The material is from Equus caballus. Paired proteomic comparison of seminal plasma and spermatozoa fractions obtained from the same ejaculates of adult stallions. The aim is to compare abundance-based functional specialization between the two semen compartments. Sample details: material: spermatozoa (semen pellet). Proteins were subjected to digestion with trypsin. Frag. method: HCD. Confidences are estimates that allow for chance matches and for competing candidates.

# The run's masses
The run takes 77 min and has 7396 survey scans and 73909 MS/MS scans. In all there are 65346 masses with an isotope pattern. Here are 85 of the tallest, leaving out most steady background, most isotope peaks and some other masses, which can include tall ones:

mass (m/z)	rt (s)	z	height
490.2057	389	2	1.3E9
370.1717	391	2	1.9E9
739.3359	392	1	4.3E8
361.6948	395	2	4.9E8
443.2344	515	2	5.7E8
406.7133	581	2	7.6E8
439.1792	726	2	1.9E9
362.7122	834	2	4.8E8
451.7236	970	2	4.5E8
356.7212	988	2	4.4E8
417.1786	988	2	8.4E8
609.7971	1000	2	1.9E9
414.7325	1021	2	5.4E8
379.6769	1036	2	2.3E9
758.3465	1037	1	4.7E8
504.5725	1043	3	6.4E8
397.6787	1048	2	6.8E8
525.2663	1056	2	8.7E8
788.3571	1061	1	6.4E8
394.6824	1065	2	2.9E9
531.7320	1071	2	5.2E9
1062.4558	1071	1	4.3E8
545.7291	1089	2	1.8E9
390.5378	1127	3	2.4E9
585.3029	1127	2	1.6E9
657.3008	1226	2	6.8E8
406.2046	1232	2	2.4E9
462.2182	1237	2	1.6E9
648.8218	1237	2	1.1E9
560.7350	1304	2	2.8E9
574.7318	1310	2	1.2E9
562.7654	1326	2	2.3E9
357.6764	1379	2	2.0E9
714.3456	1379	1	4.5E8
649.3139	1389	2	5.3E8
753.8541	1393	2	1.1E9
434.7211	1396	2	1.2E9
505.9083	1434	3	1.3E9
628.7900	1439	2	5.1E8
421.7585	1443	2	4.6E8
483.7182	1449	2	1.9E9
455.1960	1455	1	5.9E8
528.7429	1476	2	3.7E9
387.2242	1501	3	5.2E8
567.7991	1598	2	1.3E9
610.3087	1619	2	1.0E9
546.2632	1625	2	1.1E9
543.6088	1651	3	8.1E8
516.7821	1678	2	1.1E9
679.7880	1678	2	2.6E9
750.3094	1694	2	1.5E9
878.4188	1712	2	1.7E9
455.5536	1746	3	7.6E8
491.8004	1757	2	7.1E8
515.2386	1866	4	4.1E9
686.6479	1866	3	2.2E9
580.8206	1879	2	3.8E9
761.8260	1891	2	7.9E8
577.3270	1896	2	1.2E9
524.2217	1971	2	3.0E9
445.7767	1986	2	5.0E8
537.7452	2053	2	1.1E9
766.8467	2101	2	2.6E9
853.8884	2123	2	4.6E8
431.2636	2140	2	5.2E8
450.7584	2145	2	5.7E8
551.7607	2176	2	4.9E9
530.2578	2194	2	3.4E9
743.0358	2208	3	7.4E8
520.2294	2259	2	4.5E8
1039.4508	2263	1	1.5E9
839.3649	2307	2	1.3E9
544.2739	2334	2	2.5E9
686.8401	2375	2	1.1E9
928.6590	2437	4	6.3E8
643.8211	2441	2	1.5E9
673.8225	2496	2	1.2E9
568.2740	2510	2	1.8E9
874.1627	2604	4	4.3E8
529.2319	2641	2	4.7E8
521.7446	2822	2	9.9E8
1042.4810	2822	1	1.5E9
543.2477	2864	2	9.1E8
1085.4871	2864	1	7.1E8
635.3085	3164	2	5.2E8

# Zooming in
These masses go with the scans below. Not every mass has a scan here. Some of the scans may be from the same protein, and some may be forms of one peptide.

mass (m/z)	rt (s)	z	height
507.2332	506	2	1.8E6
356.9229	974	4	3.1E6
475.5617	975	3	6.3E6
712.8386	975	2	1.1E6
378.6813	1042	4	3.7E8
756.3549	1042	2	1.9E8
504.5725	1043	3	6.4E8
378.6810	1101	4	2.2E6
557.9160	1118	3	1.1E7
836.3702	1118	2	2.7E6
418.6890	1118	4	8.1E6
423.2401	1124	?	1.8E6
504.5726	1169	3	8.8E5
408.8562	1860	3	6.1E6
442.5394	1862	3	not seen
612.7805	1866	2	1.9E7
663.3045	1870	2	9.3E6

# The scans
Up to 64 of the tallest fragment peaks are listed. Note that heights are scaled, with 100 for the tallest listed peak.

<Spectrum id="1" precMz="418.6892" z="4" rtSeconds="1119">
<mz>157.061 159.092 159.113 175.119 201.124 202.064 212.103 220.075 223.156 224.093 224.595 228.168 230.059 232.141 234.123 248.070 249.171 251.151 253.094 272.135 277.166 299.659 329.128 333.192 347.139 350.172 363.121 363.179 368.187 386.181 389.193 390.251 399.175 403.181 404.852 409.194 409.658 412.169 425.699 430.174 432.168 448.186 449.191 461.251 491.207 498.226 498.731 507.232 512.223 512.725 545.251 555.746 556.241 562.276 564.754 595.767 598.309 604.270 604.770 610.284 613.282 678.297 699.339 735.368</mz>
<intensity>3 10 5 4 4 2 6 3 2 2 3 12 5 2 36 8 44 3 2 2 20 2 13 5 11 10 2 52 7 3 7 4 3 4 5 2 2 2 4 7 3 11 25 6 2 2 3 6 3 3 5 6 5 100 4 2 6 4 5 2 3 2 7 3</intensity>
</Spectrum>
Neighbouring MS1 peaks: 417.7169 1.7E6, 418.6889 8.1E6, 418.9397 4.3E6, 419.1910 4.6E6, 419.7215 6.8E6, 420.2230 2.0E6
Explained peaks: 333.19 -> y2 | 461.25 -> y4 | 598.31 -> y5 | 299.66 -> y5^2 | 735.37 -> y6 | 368.19 -> y6^2 | 425.70 -> y7^2 | 507.23 -> y8^2 | 248.07 -> b2 | 347.14 -> b3 | 448.19 -> b4 | 498.23 -> y8-H2O^2 | 555.75 -> y9-NH3^2 | 604.27 -> y10-NH3^2 | 230.06 -> b2-H2O | 329.13 -> b3-H2O | 430.17 -> b4-H2O | 220.08 -> a2 | 403.18 -> HHGA internal | 159.09 -> Imm-W | 604.77 -> y10-NH3^2+i
Proposed sequence: C(+57.02)SVTPNYDHHGAWK
Reliability: 99%

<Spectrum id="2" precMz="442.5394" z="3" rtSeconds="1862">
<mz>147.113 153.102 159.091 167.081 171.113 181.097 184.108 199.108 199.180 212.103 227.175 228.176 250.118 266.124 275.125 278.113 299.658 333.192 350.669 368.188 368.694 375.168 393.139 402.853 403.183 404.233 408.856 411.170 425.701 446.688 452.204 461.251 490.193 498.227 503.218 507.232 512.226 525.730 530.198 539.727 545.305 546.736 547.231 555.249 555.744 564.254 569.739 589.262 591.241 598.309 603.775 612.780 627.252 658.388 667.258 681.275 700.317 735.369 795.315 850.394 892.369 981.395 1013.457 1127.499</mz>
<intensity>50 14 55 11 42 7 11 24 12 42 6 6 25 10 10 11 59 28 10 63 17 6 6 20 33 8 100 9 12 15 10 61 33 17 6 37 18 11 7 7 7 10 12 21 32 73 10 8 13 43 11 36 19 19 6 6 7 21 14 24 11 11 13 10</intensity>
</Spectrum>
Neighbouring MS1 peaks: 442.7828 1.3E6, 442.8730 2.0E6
Relative to scan 1, this peptide measures about 346.13 Da lighter. Shared peaks include that scan's y2, y4, y5, y5^2, y6, y6^2, y7^2 and y8^2.
Explained peaks: 147.11 -> y1 | 333.19 -> y2 | 404.23 -> y3 | 461.25 -> y4 | 598.31 -> y5 | 299.66 -> y5^2 | 735.37 -> y6 | 368.19 -> y6^2 | 850.39 -> y7 | 425.70 -> y7^2 | 1013.46 -> y8 | 507.23 -> y8^2 | 1127.50 -> y9 | 564.25 -> y9^2 | 612.78 -> y10^2 | 408.86 -> y10^3 | 199.11 -> b2 | 591.24 -> b5 | 498.23 -> y8-H2O^2 | 555.25 -> y9-H2O^2 | 555.74 -> y9-NH3^2 | 603.78 -> y10-H2O^2 | 181.10 -> b2-H2O | 171.11 -> a2 | 184.11 -> PN-CO internal | 212.10 -> PN internal | 250.12 -> NY-CO internal | 266.12 -> HGA internal | 275.13 -> HH internal | 278.11 -> NY internal | 375.17 -> PNY internal | 393.14 -> NYD internal | 403.18 -> HHGA internal | 452.20 -> HGAW internal | 490.19 -> PNYD internal | 530.20 -> NYDH internal | 627.25 -> PNYDH internal | 159.09 -> Imm-W
Proposed sequence: TPNYDHHGAWK
Reliability: 99%

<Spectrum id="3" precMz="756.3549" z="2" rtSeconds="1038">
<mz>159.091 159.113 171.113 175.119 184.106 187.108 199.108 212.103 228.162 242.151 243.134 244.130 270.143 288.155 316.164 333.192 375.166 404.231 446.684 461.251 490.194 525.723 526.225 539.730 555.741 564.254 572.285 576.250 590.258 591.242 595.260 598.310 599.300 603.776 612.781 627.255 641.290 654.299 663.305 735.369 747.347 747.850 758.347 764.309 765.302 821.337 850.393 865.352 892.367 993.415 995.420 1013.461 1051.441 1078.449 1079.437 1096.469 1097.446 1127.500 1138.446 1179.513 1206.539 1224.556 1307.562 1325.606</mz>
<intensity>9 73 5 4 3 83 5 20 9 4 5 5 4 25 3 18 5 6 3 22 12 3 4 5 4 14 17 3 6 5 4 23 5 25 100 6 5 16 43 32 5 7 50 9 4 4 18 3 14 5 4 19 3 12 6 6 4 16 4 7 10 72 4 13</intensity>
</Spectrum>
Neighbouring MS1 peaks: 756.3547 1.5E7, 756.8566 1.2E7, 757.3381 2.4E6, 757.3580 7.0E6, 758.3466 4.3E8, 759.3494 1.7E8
Relative to scan 1, this peptide measures about 160.03 Da lighter. Recurring here: scan 1's y2, y4, y5 and y6. Moved by the same mass: that scan's b3 to 187.11 (b2 here), b4 to 288.16 (b3 here).
Explained peaks: 333.19 -> y2 | 404.23 -> y3 | 461.25 -> y4 | 598.31 -> y5 | 735.37 -> y6 | 850.39 -> y7 | 1013.46 -> y8 | 1127.50 -> y9 | 564.25 -> y9^2 | 1224.56 -> y10 | 612.78 -> y10^2 | 1325.61 -> y11 | 663.31 -> y11^2 | 187.11 -> b2 | 288.16 -> b3 | 1179.51 -> b11 | 590.26 -> b11^2 | 316.16 -> y2-NH3 | 555.74 -> y9-NH3^2 | 1206.54 -> y10-H2O | 603.78 -> y10-H2O^2 | 654.30 -> y11-H2O^2 | 270.14 -> b3-H2O | 159.11 -> a2 | 747.35 -> parent-H2O^2 | 171.11 -> TP-CO internal | 184.11 -> PN-CO internal | 199.11 -> TP internal | 212.10 -> PN internal | 375.17 -> PNY internal | 490.19 -> PNYD internal | 627.26 -> PNYDH internal | 764.31 -> PNYDHH internal | 159.09 -> Imm-W | 747.85 -> parent-H2O^2+i
Proposed sequence: SVTPNYDHHGAWK
Reliability: 99%

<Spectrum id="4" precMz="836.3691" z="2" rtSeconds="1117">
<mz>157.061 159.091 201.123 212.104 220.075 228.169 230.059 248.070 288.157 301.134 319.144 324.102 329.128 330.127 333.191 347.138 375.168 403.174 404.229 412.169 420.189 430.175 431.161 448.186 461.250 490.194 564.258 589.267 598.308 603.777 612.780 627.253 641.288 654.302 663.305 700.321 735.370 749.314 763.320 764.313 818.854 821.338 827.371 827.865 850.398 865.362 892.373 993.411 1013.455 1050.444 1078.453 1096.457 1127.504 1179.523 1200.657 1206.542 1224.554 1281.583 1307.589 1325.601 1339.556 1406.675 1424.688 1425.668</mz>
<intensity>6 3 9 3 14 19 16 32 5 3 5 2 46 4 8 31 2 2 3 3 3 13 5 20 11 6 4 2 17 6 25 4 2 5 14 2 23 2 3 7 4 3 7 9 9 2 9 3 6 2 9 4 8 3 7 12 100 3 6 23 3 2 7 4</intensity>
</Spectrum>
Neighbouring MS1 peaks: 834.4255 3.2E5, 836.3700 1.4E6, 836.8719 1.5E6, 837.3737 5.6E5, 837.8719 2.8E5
Same neutral mass as scan 1, at another charge and at about the same time. Recurring here: that scan's b2, b3, b4, y2, y4, y5 and y6.
Explained peaks: 333.19 -> y2 | 404.23 -> y3 | 461.25 -> y4 | 598.31 -> y5 | 735.37 -> y6 | 850.40 -> y7 | 1013.46 -> y8 | 1127.50 -> y9 | 564.26 -> y9^2 | 1224.55 -> y10 | 612.78 -> y10^2 | 1325.60 -> y11 | 663.31 -> y11^2 | 248.07 -> b2 | 347.14 -> b3 | 448.19 -> b4 | 1339.56 -> b12 | 763.32 -> b13^2 | 1206.54 -> y10-H2O | 603.78 -> y10-H2O^2 | 1307.59 -> y11-H2O | 654.30 -> y11-H2O^2 | 1406.68 -> y12-H2O | 230.06 -> b2-H2O | 329.13 -> b3-H2O | 430.18 -> b4-H2O | 220.08 -> a2 | 319.14 -> a3 | 420.19 -> a4 | 827.37 -> parent-H2O^2 | 827.87 -> parent-NH3^2 | 201.12 -> VT internal | 212.10 -> PN internal | 288.16 -> SVT internal | 375.17 -> PNY internal | 490.19 -> PNYD internal | 627.25 -> PNYDH internal | 764.31 -> PNYDHH internal | 159.09 -> Imm-W
Proposed sequence: C(+57.02)SVTPNYDHHGAWK
Reliability: 99%

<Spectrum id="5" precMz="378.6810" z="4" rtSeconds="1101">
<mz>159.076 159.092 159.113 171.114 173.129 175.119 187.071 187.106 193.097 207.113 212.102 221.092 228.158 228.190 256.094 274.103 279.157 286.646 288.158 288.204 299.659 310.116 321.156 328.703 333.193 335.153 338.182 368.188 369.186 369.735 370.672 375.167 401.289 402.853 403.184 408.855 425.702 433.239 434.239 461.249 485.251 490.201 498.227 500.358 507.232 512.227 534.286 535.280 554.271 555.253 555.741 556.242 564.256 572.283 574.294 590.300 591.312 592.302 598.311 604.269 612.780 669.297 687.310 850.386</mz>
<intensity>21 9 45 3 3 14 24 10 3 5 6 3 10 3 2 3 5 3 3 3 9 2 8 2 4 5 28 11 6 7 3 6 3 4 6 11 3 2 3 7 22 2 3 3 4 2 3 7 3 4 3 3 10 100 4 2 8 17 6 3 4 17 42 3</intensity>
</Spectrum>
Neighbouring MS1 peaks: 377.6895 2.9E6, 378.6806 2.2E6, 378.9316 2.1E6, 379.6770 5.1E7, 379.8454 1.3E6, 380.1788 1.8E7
Same neutral mass as scan 3, in a different charge state. Shared peaks include scan 3's b2, b3, y2, y4, y5, y7, y9^2 and y10^2.
Explained peaks: 333.19 -> y2 | 461.25 -> y4 | 598.31 -> y5 | 299.66 -> y5^2 | 368.19 -> y6^2 | 850.39 -> y7 | 425.70 -> y7^2 | 507.23 -> y8^2 | 564.26 -> y9^2 | 612.78 -> y10^2 | 408.86 -> y10^3 | 187.11 -> b2 | 288.16 -> b3 | 498.23 -> y8-H2O^2 | 555.25 -> y9-H2O^2 | 555.74 -> y9-NH3^2 | 604.27 -> y10-NH3^2 | 159.11 -> a2 | 375.17 -> PNY internal | 403.18 -> HHGA internal | 159.09 -> Imm-W | 556.24 -> y9-NH3^2+i
Proposed sequence: SVTPNYDHHGAWK
Reliability: 99%

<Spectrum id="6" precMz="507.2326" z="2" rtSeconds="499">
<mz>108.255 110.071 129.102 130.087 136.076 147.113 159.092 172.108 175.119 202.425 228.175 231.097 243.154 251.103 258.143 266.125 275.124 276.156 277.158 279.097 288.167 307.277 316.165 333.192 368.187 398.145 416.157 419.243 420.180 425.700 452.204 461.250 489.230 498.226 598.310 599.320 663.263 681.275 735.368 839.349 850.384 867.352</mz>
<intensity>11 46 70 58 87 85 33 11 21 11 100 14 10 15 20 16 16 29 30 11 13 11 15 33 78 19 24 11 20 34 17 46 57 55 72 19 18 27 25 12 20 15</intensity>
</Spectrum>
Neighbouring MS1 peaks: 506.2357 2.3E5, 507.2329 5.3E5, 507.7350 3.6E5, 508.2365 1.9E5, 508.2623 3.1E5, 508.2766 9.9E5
Against scan 2, this peptide measures about 312.15 Da lighter. The peaks in common include scan 2's y1, y2, y4, y5, y6, y6^2 and y7^2. Shifted by that mass: scan 2's b5 to 279.10 (b2 here).
Explained peaks: 147.11 -> y1 | 333.19 -> y2 | 461.25 -> y4 | 598.31 -> y5 | 735.37 -> y6 | 368.19 -> y6^2 | 425.70 -> y7^2 | 279.10 -> b2 | 416.16 -> b3 | 681.28 -> b6 | 867.35 -> b7 | 129.10 -> y1-H2O | 130.09 -> y1-NH3 | 316.17 -> y2-NH3 | 398.15 -> b3-H2O | 663.26 -> b6-H2O | 251.10 -> a2 | 498.23 -> parent-H2O^2 | 266.13 -> HGA internal | 275.12 -> HH internal | 452.20 -> HGAW internal | 110.07 -> Imm-H | 136.08 -> Imm-Y | 159.09 -> Imm-W
Proposed sequence: YDHHGAWK
Reliability: 99%

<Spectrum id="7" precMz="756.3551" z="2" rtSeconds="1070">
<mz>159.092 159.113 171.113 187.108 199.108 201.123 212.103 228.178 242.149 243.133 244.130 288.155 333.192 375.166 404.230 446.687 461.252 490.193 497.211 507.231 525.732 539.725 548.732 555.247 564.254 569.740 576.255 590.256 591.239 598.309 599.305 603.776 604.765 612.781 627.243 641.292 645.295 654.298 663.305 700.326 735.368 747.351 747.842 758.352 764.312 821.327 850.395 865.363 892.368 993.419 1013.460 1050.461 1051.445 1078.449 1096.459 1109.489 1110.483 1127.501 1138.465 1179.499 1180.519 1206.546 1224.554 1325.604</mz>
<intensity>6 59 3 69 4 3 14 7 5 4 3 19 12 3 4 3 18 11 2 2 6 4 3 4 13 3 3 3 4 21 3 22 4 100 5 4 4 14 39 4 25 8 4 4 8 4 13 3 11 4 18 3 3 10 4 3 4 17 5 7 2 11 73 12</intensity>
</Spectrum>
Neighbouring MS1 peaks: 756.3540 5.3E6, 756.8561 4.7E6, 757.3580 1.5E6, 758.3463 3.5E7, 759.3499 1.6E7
The same precursor as scan 3. Recurring here: that scan's y7, y8, y9, y9^2, y10, y10^2, y11 and y11^2.
Explained peaks: 333.19 -> y2 | 404.23 -> y3 | 461.25 -> y4 | 598.31 -> y5 | 735.37 -> y6 | 850.40 -> y7 | 1013.46 -> y8 | 507.23 -> y8^2 | 1127.50 -> y9 | 564.25 -> y9^2 | 1224.55 -> y10 | 612.78 -> y10^2 | 1325.60 -> y11 | 663.31 -> y11^2 | 187.11 -> b2 | 288.16 -> b3 | 1109.49 -> y9-H2O | 1110.48 -> y9-NH3 | 555.25 -> y9-H2O^2 | 1206.55 -> y10-H2O | 603.78 -> y10-H2O^2 | 654.30 -> y11-H2O^2 | 159.11 -> a2 | 747.35 -> parent-H2O^2 | 747.84 -> parent-NH3^2 | 171.11 -> TP-CO internal | 199.11 -> TP internal | 201.12 -> VT internal | 212.10 -> PN internal | 375.17 -> PNY internal | 490.19 -> PNYD internal | 764.31 -> PNYDHH internal | 159.09 -> Imm-W
Proposed sequence: SVTPNYDHHGAWK
Reliability: 99%

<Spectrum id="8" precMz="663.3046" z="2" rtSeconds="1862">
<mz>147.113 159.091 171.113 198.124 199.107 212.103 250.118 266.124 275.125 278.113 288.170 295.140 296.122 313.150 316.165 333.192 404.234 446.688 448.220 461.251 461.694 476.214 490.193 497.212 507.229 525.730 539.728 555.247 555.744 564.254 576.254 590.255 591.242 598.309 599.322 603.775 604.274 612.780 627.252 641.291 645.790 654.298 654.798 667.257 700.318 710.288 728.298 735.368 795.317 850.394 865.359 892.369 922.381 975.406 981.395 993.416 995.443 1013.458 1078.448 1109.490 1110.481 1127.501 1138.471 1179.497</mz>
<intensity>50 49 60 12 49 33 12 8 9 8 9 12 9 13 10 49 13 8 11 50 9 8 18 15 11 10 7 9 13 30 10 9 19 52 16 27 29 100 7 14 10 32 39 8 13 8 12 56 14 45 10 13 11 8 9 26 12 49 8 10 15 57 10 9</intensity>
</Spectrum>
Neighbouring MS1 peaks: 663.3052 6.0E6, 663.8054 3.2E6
Same neutral mass as scan 2, at another charge and at about the same time. Shared peaks include scan 2's y5, y6, y7, y8, y8^2, y9, y9^2 and y10^2.
Explained peaks: 147.11 -> y1 | 333.19 -> y2 | 461.25 -> y4 | 598.31 -> y5 | 735.37 -> y6 | 850.39 -> y7 | 1013.46 -> y8 | 507.23 -> y8^2 | 1127.50 -> y9 | 564.25 -> y9^2 | 612.78 -> y10^2 | 199.11 -> b2 | 313.15 -> b3 | 476.21 -> b4 | 591.24 -> b5 | 728.30 -> b6 | 865.36 -> b7 | 922.38 -> b8 | 461.69 -> b8^2 | 993.42 -> b9 | 497.21 -> b9^2 | 1179.50 -> b10 | 590.26 -> b10^2 | 316.17 -> y2-NH3 | 995.44 -> y8-H2O | 1109.49 -> y9-H2O | 1110.48 -> y9-NH3 | 555.25 -> y9-H2O^2 | 555.74 -> y9-NH3^2 | 603.78 -> y10-H2O^2 | 295.14 -> b3-H2O | 296.12 -> b3-NH3 | 710.29 -> b6-H2O | 975.41 -> b9-H2O | 171.11 -> a2 | 448.22 -> a4 | 654.30 -> parent-H2O^2 | 654.80 -> parent-NH3^2 | 212.10 -> PN internal | 250.12 -> NY-CO internal | 266.12 -> HGA internal | 275.13 -> HH internal | 278.11 -> NY internal | 490.19 -> PNYD internal | 627.25 -> PNYDH internal | 159.09 -> Imm-W | 604.27 -> y10-H2O^2+i
Proposed sequence: TPNYDHHGAWK
Reliability: 99%

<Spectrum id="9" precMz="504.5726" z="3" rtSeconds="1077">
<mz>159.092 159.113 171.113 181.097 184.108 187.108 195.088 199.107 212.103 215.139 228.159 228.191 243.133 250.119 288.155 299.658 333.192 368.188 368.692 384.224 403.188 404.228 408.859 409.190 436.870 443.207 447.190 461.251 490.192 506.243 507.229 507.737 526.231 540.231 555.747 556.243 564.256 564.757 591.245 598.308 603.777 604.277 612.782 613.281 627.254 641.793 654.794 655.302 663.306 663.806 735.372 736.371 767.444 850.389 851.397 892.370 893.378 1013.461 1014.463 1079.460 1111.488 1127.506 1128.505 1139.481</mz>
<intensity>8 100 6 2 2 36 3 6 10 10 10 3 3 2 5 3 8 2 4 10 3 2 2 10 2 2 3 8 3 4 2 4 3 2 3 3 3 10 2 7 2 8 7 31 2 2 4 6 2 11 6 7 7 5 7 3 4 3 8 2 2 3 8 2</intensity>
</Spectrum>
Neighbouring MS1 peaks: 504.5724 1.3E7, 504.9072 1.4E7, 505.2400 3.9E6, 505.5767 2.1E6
Same neutral mass as scan 7, in a different charge state and at about the same time. The peaks in common include that scan's y6, y7, y8, y8^2, y9, y9^2, y10^2 and y11^2.
Explained peaks: 333.19 -> y2 | 404.23 -> y3 | 461.25 -> y4 | 598.31 -> y5 | 299.66 -> y5^2 | 735.37 -> y6 | 368.19 -> y6^2 | 850.39 -> y7 | 1013.46 -> y8 | 507.23 -> y8^2 | 1127.51 -> y9 | 564.26 -> y9^2 | 612.78 -> y10^2 | 408.86 -> y10^3 | 663.31 -> y11^2 | 187.11 -> b2 | 288.16 -> b3 | 526.23 -> b9^2 | 555.75 -> y9-NH3^2 | 603.78 -> y10-H2O^2 | 604.28 -> y10-NH3^2 | 654.79 -> y11-NH3^2 | 159.11 -> a2 | 171.11 -> TP-CO internal | 181.10 -> TP-H2O internal | 184.11 -> PN-CO internal | 195.09 -> HG internal | 199.11 -> TP internal | 212.10 -> PN internal | 490.19 -> PNYD internal | 627.25 -> PNYDH internal | 159.09 -> Imm-W
Proposed sequence: SVTPNYDHHGAWK
Reliability: 99%

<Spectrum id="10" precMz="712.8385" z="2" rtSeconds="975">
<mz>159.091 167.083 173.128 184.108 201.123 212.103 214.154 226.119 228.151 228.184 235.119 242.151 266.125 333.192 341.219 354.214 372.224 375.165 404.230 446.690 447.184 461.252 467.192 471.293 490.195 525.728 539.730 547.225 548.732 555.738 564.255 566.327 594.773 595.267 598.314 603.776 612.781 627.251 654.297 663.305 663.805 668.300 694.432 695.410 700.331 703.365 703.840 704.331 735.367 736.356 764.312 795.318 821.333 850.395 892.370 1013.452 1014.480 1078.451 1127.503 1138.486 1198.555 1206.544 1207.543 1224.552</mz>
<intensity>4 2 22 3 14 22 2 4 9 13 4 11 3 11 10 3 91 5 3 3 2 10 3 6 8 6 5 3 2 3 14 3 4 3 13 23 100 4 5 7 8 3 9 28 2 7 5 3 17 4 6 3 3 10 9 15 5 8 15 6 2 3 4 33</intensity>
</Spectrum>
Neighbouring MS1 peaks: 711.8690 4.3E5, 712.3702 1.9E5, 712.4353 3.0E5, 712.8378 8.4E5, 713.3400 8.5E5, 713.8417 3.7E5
Compared with scan 5, this peptide measures about 87.03 Da lighter. Shared peaks include that scan's y2, y4, y5, y7, y9^2 and y10^2. Moved by the same mass: scan 5's b3 to 201.12 (b2 here).
Explained peaks: 333.19 -> y2 | 404.23 -> y3 | 461.25 -> y4 | 598.31 -> y5 | 735.37 -> y6 | 850.40 -> y7 | 1013.45 -> y8 | 1127.50 -> y9 | 564.26 -> y9^2 | 1224.55 -> y10 | 612.78 -> y10^2 | 663.31 -> y11^2 | 201.12 -> b2 | 555.74 -> y9-NH3^2 | 1206.54 -> y10-H2O | 603.78 -> y10-H2O^2 | 654.30 -> y11-H2O^2 | 173.13 -> a2 | 703.84 -> parent-H2O^2 | 704.33 -> parent-NH3^2 | 184.11 -> PN-CO internal | 212.10 -> PN internal | 266.13 -> HGA internal | 375.17 -> PNY internal | 490.20 -> PNYD internal | 627.25 -> PNYDH internal | 764.31 -> PNYDHH internal | 159.09 -> Imm-W | 663.81 -> y11^2+i | 1207.54 -> y10-H2O+i
Proposed sequence: VTPNYDHHGAWK
Reliability: 99%

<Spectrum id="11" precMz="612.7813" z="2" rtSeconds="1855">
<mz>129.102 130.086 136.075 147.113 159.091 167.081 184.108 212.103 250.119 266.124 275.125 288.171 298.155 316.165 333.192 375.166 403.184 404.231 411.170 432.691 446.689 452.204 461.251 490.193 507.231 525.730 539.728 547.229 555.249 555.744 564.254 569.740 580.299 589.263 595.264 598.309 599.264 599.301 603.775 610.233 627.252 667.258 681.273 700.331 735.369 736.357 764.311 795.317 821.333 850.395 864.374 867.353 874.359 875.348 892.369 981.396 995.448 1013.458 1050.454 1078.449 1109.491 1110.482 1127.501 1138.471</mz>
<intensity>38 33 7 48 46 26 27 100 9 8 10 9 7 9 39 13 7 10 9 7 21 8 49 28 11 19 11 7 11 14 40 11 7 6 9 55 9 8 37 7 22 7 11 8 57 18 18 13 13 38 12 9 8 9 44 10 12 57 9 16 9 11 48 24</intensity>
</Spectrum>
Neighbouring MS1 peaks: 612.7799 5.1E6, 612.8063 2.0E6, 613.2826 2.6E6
Against scan 8, the neutral mass is about 101.05 Da lighter. The peaks in common include that scan's y4, y5, y6, y7, y8, y8^2, y9 and y9^2. Shifted by that mass: that scan's b3 to 212.10 (b2 here), b4 to 375.17 (b3 here), b5 to 490.19 (b4 here), b6 to 627.25 (b5 here), b7 to 764.31 (b6 here).
Explained peaks: 147.11 -> y1 | 333.19 -> y2 | 404.23 -> y3 | 461.25 -> y4 | 598.31 -> y5 | 735.37 -> y6 | 850.40 -> y7 | 1013.46 -> y8 | 507.23 -> y8^2 | 1127.50 -> y9 | 564.25 -> y9^2 | 212.10 -> b2 | 375.17 -> b3 | 490.19 -> b4 | 627.25 -> b5 | 764.31 -> b6 | 821.33 -> b7 | 411.17 -> b7^2 | 892.37 -> b8 | 446.69 -> b8^2 | 1078.45 -> b9 | 539.73 -> b9^2 | 129.10 -> y1-H2O | 130.09 -> y1-NH3 | 316.17 -> y2-NH3 | 995.45 -> y8-H2O | 1109.49 -> y9-H2O | 1110.48 -> y9-NH3 | 555.25 -> y9-H2O^2 | 555.74 -> y9-NH3^2 | 874.36 -> b8-H2O | 875.35 -> b8-NH3 | 184.11 -> a2 | 864.37 -> a8 | 1050.45 -> a9 | 603.78 -> parent-H2O^2 | 266.12 -> HGA internal | 275.13 -> HH internal | 403.18 -> HHGA internal | 452.20 -> HGAW internal | 136.08 -> Imm-Y | 159.09 -> Imm-W
Proposed sequence: PNYDHHGAWK
Reliability: 99%

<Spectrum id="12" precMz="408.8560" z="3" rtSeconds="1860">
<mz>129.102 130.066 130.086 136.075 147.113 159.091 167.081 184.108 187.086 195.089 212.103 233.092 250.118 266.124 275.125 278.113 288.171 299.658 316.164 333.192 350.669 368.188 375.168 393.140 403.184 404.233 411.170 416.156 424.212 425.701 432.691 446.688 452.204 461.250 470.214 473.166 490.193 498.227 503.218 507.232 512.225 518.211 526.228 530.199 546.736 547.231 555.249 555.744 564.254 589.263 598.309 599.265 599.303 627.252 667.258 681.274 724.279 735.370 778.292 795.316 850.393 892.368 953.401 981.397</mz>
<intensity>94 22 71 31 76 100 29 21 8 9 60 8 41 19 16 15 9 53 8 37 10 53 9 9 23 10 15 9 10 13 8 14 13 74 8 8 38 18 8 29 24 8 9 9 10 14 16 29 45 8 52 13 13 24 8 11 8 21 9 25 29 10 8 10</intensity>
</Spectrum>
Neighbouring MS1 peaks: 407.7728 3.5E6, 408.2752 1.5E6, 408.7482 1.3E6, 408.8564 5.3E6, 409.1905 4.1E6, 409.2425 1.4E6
The same neutral mass as scan 11, at another charge and at about the same time. Recurring here: scan 11's y2, y3, y4, y5, y6, y7, y8^2 and y9^2.
Explained peaks: 147.11 -> y1 | 333.19 -> y2 | 404.23 -> y3 | 461.25 -> y4 | 598.31 -> y5 | 299.66 -> y5^2 | 735.37 -> y6 | 368.19 -> y6^2 | 850.39 -> y7 | 425.70 -> y7^2 | 507.23 -> y8^2 | 564.25 -> y9^2 | 212.10 -> b2 | 375.17 -> b3 | 490.19 -> b4 | 627.25 -> b5 | 411.17 -> b7^2 | 892.37 -> b8 | 446.69 -> b8^2 | 129.10 -> y1-H2O | 130.09 -> y1-NH3 | 316.16 -> y2-NH3 | 498.23 -> y8-H2O^2 | 555.25 -> y9-H2O^2 | 555.74 -> y9-NH3^2 | 473.17 -> b4-NH3 | 184.11 -> a2 | 403.18 -> parent-NH3^3 | 195.09 -> HG internal | 250.12 -> NY-CO internal | 266.12 -> HGA internal | 275.13 -> HH internal | 278.11 -> NY internal | 393.14 -> NYD internal | 416.16 -> YDH internal | 452.20 -> HGAW internal | 530.20 -> NYDH internal | 136.08 -> Imm-Y | 159.09 -> Imm-W
Proposed sequence: PNYDHHGAWK
Reliability: 99%

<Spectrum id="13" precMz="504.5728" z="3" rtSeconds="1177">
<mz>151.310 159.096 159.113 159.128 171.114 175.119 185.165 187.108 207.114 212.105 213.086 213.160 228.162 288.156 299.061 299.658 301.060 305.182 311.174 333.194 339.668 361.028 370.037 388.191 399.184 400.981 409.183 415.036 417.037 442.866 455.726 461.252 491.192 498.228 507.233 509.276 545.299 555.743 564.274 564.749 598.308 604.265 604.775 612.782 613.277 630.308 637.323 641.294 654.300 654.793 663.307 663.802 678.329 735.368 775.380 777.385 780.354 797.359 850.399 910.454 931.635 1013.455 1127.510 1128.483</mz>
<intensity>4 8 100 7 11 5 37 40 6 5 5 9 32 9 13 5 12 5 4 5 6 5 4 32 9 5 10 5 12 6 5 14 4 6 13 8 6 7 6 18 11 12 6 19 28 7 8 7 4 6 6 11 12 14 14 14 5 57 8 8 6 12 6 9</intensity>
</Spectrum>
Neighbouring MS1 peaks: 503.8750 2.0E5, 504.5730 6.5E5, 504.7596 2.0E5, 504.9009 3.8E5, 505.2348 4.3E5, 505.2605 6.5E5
The same precursor as scan 9, but 2 min later. Recurring here: that scan's y5^2, y6, y7, y8, y8^2, y9, y10^2 and y11^2.
Explained peaks: 333.19 -> y2 | 461.25 -> y4 | 598.31 -> y5 | 299.66 -> y5^2 | 735.37 -> y6 | 850.40 -> y7 | 1013.46 -> y8 | 507.23 -> y8^2 | 1127.51 -> y9 | 612.78 -> y10^2 | 663.31 -> y11^2 | 187.11 -> b2 | 288.16 -> b3 | 498.23 -> y8-H2O^2 | 555.74 -> y9-NH3^2 | 604.27 -> y10-NH3^2 | 654.30 -> y11-H2O^2 | 654.79 -> y11-NH3^2 | 159.11 -> a2
Proposed sequence: SVTPNYDHHGAWK
Reliability: 99%

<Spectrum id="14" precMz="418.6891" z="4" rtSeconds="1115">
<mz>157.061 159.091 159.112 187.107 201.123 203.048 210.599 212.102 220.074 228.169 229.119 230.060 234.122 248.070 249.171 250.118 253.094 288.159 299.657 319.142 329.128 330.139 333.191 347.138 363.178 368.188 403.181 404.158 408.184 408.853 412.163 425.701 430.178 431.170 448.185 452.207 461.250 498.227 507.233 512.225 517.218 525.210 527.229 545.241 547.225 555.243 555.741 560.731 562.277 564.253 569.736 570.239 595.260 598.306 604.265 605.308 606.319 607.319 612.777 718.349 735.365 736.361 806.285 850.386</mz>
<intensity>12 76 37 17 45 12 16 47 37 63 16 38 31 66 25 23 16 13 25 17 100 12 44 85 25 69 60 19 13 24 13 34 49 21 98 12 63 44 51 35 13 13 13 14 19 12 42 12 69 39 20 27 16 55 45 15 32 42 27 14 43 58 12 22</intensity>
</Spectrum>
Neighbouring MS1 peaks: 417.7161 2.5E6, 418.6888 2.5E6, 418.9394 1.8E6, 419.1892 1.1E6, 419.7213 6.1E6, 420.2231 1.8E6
The same precursor as scan 1 and at about the same time. Shared peaks include scan 1's y2, y4, y5, y5^2, y6, y6^2, y7^2 and y8^2.
Explained peaks: 333.19 -> y2 | 461.25 -> y4 | 598.31 -> y5 | 299.66 -> y5^2 | 735.37 -> y6 | 368.19 -> y6^2 | 850.39 -> y7 | 425.70 -> y7^2 | 507.23 -> y8^2 | 564.25 -> y9^2 | 612.78 -> y10^2 | 408.85 -> y10^3 | 248.07 -> b2 | 347.14 -> b3 | 448.19 -> b4 | 545.24 -> b5 | 718.35 -> y6-NH3 | 498.23 -> y8-H2O^2 | 555.24 -> y9-H2O^2 | 555.74 -> y9-NH3^2 | 604.27 -> y10-NH3^2 | 230.06 -> b2-H2O | 329.13 -> b3-H2O | 430.18 -> b4-H2O | 527.23 -> b5-H2O | 220.07 -> a2 | 319.14 -> a3 | 159.11 -> SV-CO internal | 187.11 -> SV internal | 201.12 -> VT internal | 212.10 -> PN internal | 253.09 -> DH internal | 403.18 -> HHGA internal | 452.21 -> HGAW internal | 159.09 -> Imm-W
Proposed sequence: C(+57.02)SVTPNYDHHGAWK
Reliability: 99%

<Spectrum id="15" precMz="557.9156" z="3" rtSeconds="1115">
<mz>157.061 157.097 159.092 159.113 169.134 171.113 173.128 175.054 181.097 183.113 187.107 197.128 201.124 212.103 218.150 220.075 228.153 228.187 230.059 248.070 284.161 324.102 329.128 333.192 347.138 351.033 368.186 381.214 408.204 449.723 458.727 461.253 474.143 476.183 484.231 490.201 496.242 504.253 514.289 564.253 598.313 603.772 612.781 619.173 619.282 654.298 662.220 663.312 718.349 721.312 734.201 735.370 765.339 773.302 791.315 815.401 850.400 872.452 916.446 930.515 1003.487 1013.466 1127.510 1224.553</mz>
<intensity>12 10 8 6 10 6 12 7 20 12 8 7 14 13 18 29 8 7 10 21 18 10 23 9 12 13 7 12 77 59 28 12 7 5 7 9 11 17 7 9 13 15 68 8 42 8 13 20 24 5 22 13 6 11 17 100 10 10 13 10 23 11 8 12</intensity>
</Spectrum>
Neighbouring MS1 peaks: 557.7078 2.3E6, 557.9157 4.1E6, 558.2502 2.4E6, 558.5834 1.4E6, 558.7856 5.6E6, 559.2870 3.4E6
The same neutral mass as scan 4, in a different charge state and at about the same time. The peaks in common include scan 4's y6, y7, y8, y9, y9^2, y10, y10^2 and y11^2.
Explained peaks: 333.19 -> y2 | 461.25 -> y4 | 598.31 -> y5 | 735.37 -> y6 | 368.19 -> y6^2 | 850.40 -> y7 | 1013.47 -> y8 | 1127.51 -> y9 | 564.25 -> y9^2 | 1224.55 -> y10 | 612.78 -> y10^2 | 663.31 -> y11^2 | 248.07 -> b2 | 347.14 -> b3 | 718.35 -> y6-NH3 | 603.77 -> y10-H2O^2 | 654.30 -> y11-H2O^2 | 230.06 -> b2-H2O | 329.13 -> b3-H2O | 220.08 -> a2 | 159.09 -> Imm-W
Proposed sequence: C(+57.02)SVTPNYDHHGAWK
Reliability: 99%

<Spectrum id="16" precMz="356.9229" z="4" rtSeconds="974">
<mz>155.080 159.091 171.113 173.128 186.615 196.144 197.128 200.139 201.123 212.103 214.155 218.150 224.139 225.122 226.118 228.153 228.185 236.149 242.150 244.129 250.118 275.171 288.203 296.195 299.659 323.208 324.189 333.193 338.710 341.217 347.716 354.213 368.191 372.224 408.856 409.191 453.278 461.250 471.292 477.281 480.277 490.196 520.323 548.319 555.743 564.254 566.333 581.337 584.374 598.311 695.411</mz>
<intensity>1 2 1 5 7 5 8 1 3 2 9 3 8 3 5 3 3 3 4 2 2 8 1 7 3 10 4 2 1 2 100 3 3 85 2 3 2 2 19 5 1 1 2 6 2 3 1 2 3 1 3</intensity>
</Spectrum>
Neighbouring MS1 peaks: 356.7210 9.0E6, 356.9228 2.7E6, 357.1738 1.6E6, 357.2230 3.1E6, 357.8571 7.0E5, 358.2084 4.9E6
Same neutral mass as scan 10, in a different charge state and at about the same time. Recurring here: that scan's b2, y2, y4, y5 and y9^2.
Explained peaks: 333.19 -> y2 | 461.25 -> y4 | 598.31 -> y5 | 299.66 -> y5^2 | 368.19 -> y6^2 | 564.25 -> y9^2 | 408.86 -> y10^3 | 201.12 -> b2 | 555.74 -> y9-NH3^2 | 173.13 -> a2 | 159.09 -> Imm-W | 409.19 -> y10^3+i
Proposed sequence: VTPNYDHHGAWK
Reliability: 85%

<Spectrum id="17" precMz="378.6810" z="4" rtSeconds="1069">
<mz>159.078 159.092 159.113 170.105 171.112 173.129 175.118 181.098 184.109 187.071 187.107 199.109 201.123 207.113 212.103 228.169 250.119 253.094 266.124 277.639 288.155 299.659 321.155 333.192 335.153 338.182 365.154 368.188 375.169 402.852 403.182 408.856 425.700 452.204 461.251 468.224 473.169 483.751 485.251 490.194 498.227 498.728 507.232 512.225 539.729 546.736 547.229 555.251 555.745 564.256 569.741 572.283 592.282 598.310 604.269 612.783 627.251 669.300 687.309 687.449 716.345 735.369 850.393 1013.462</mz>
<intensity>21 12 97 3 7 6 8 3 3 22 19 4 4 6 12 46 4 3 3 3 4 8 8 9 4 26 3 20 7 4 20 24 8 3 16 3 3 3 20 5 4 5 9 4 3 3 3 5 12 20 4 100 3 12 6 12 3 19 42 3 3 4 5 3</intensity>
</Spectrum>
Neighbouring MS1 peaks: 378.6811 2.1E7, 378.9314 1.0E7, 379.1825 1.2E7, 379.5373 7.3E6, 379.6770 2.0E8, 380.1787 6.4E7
The same precursor as scan 5. Recurring here: scan 5's y5^2, y6^2, y7, y7^2, y8^2, y9^2, y10^2 and y10^3.
Explained peaks: 333.19 -> y2 | 461.25 -> y4 | 598.31 -> y5 | 299.66 -> y5^2 | 735.37 -> y6 | 368.19 -> y6^2 | 850.39 -> y7 | 425.70 -> y7^2 | 1013.46 -> y8 | 507.23 -> y8^2 | 564.26 -> y9^2 | 612.78 -> y10^2 | 408.86 -> y10^3 | 187.11 -> b2 | 288.16 -> b3 | 498.23 -> y8-H2O^2 | 555.25 -> y9-H2O^2 | 555.75 -> y9-NH3^2 | 604.27 -> y10-NH3^2 | 159.11 -> a2 | 171.11 -> TP-CO internal | 173.13 -> VT-CO internal | 181.10 -> TP-H2O internal | 184.11 -> PN-CO internal | 199.11 -> TP internal | 201.12 -> VT internal | 212.10 -> PN internal | 253.09 -> DH internal | 266.12 -> HGA internal | 375.17 -> PNY internal | 403.18 -> HHGA internal | 452.20 -> HGAW internal | 490.19 -> PNYD internal | 627.25 -> PNYDH internal | 159.09 -> Imm-W | 498.73 -> y8-H2O^2+i
Proposed sequence: SVTPNYDHHGAWK
Reliability: 99%

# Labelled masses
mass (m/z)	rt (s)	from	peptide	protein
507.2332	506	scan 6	YDHHGAWK	Seminal plasma protein HSP-1 (P81121)
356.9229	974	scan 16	VTPNYDHHGAWK	Seminal plasma protein HSP-1 (P81121)
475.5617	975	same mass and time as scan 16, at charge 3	VTPNYDHHGAWK	Seminal plasma protein HSP-1 (P81121)
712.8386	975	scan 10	VTPNYDHHGAWK	Seminal plasma protein HSP-1 (P81121)
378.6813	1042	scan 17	SVTPNYDHHGAWK	Seminal plasma protein HSP-1 (P81121)
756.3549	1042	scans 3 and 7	SVTPNYDHHGAWK	Seminal plasma protein HSP-1 (P81121)
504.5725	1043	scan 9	SVTPNYDHHGAWK	Seminal plasma protein HSP-1 (P81121)
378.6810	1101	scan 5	SVTPNYDHHGAWK	Seminal plasma protein HSP-1 (P81121)
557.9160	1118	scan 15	C(+57.02)SVTPNYDHHGAWK	Seminal plasma protein HSP-1 (P81121)
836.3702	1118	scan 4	C(+57.02)SVTPNYDHHGAWK	Seminal plasma protein HSP-1 (P81121)
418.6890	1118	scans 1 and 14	C(+57.02)SVTPNYDHHGAWK	Seminal plasma protein HSP-1 (P81121)
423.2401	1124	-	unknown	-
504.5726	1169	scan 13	SVTPNYDHHGAWK	Seminal plasma protein HSP-1 (P81121)
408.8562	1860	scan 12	PNYDHHGAWK	Seminal plasma protein HSP-1 (P81121)
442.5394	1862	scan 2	TPNYDHHGAWK	Seminal plasma protein HSP-1 (P81121)
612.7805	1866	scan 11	PNYDHHGAWK	Seminal plasma protein HSP-1 (P81121)
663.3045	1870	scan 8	TPNYDHHGAWK	Seminal plasma protein HSP-1 (P81121)

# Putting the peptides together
- Scans 1, 2, 3, 4, 5, 6, 7, 8, 9, 10, 11, 12, 13, 14, 15, 16 and 17: 6 peptides of Seminal plasma protein HSP-1 (P81121). These scans cover residues 105-118 of its 120 residues.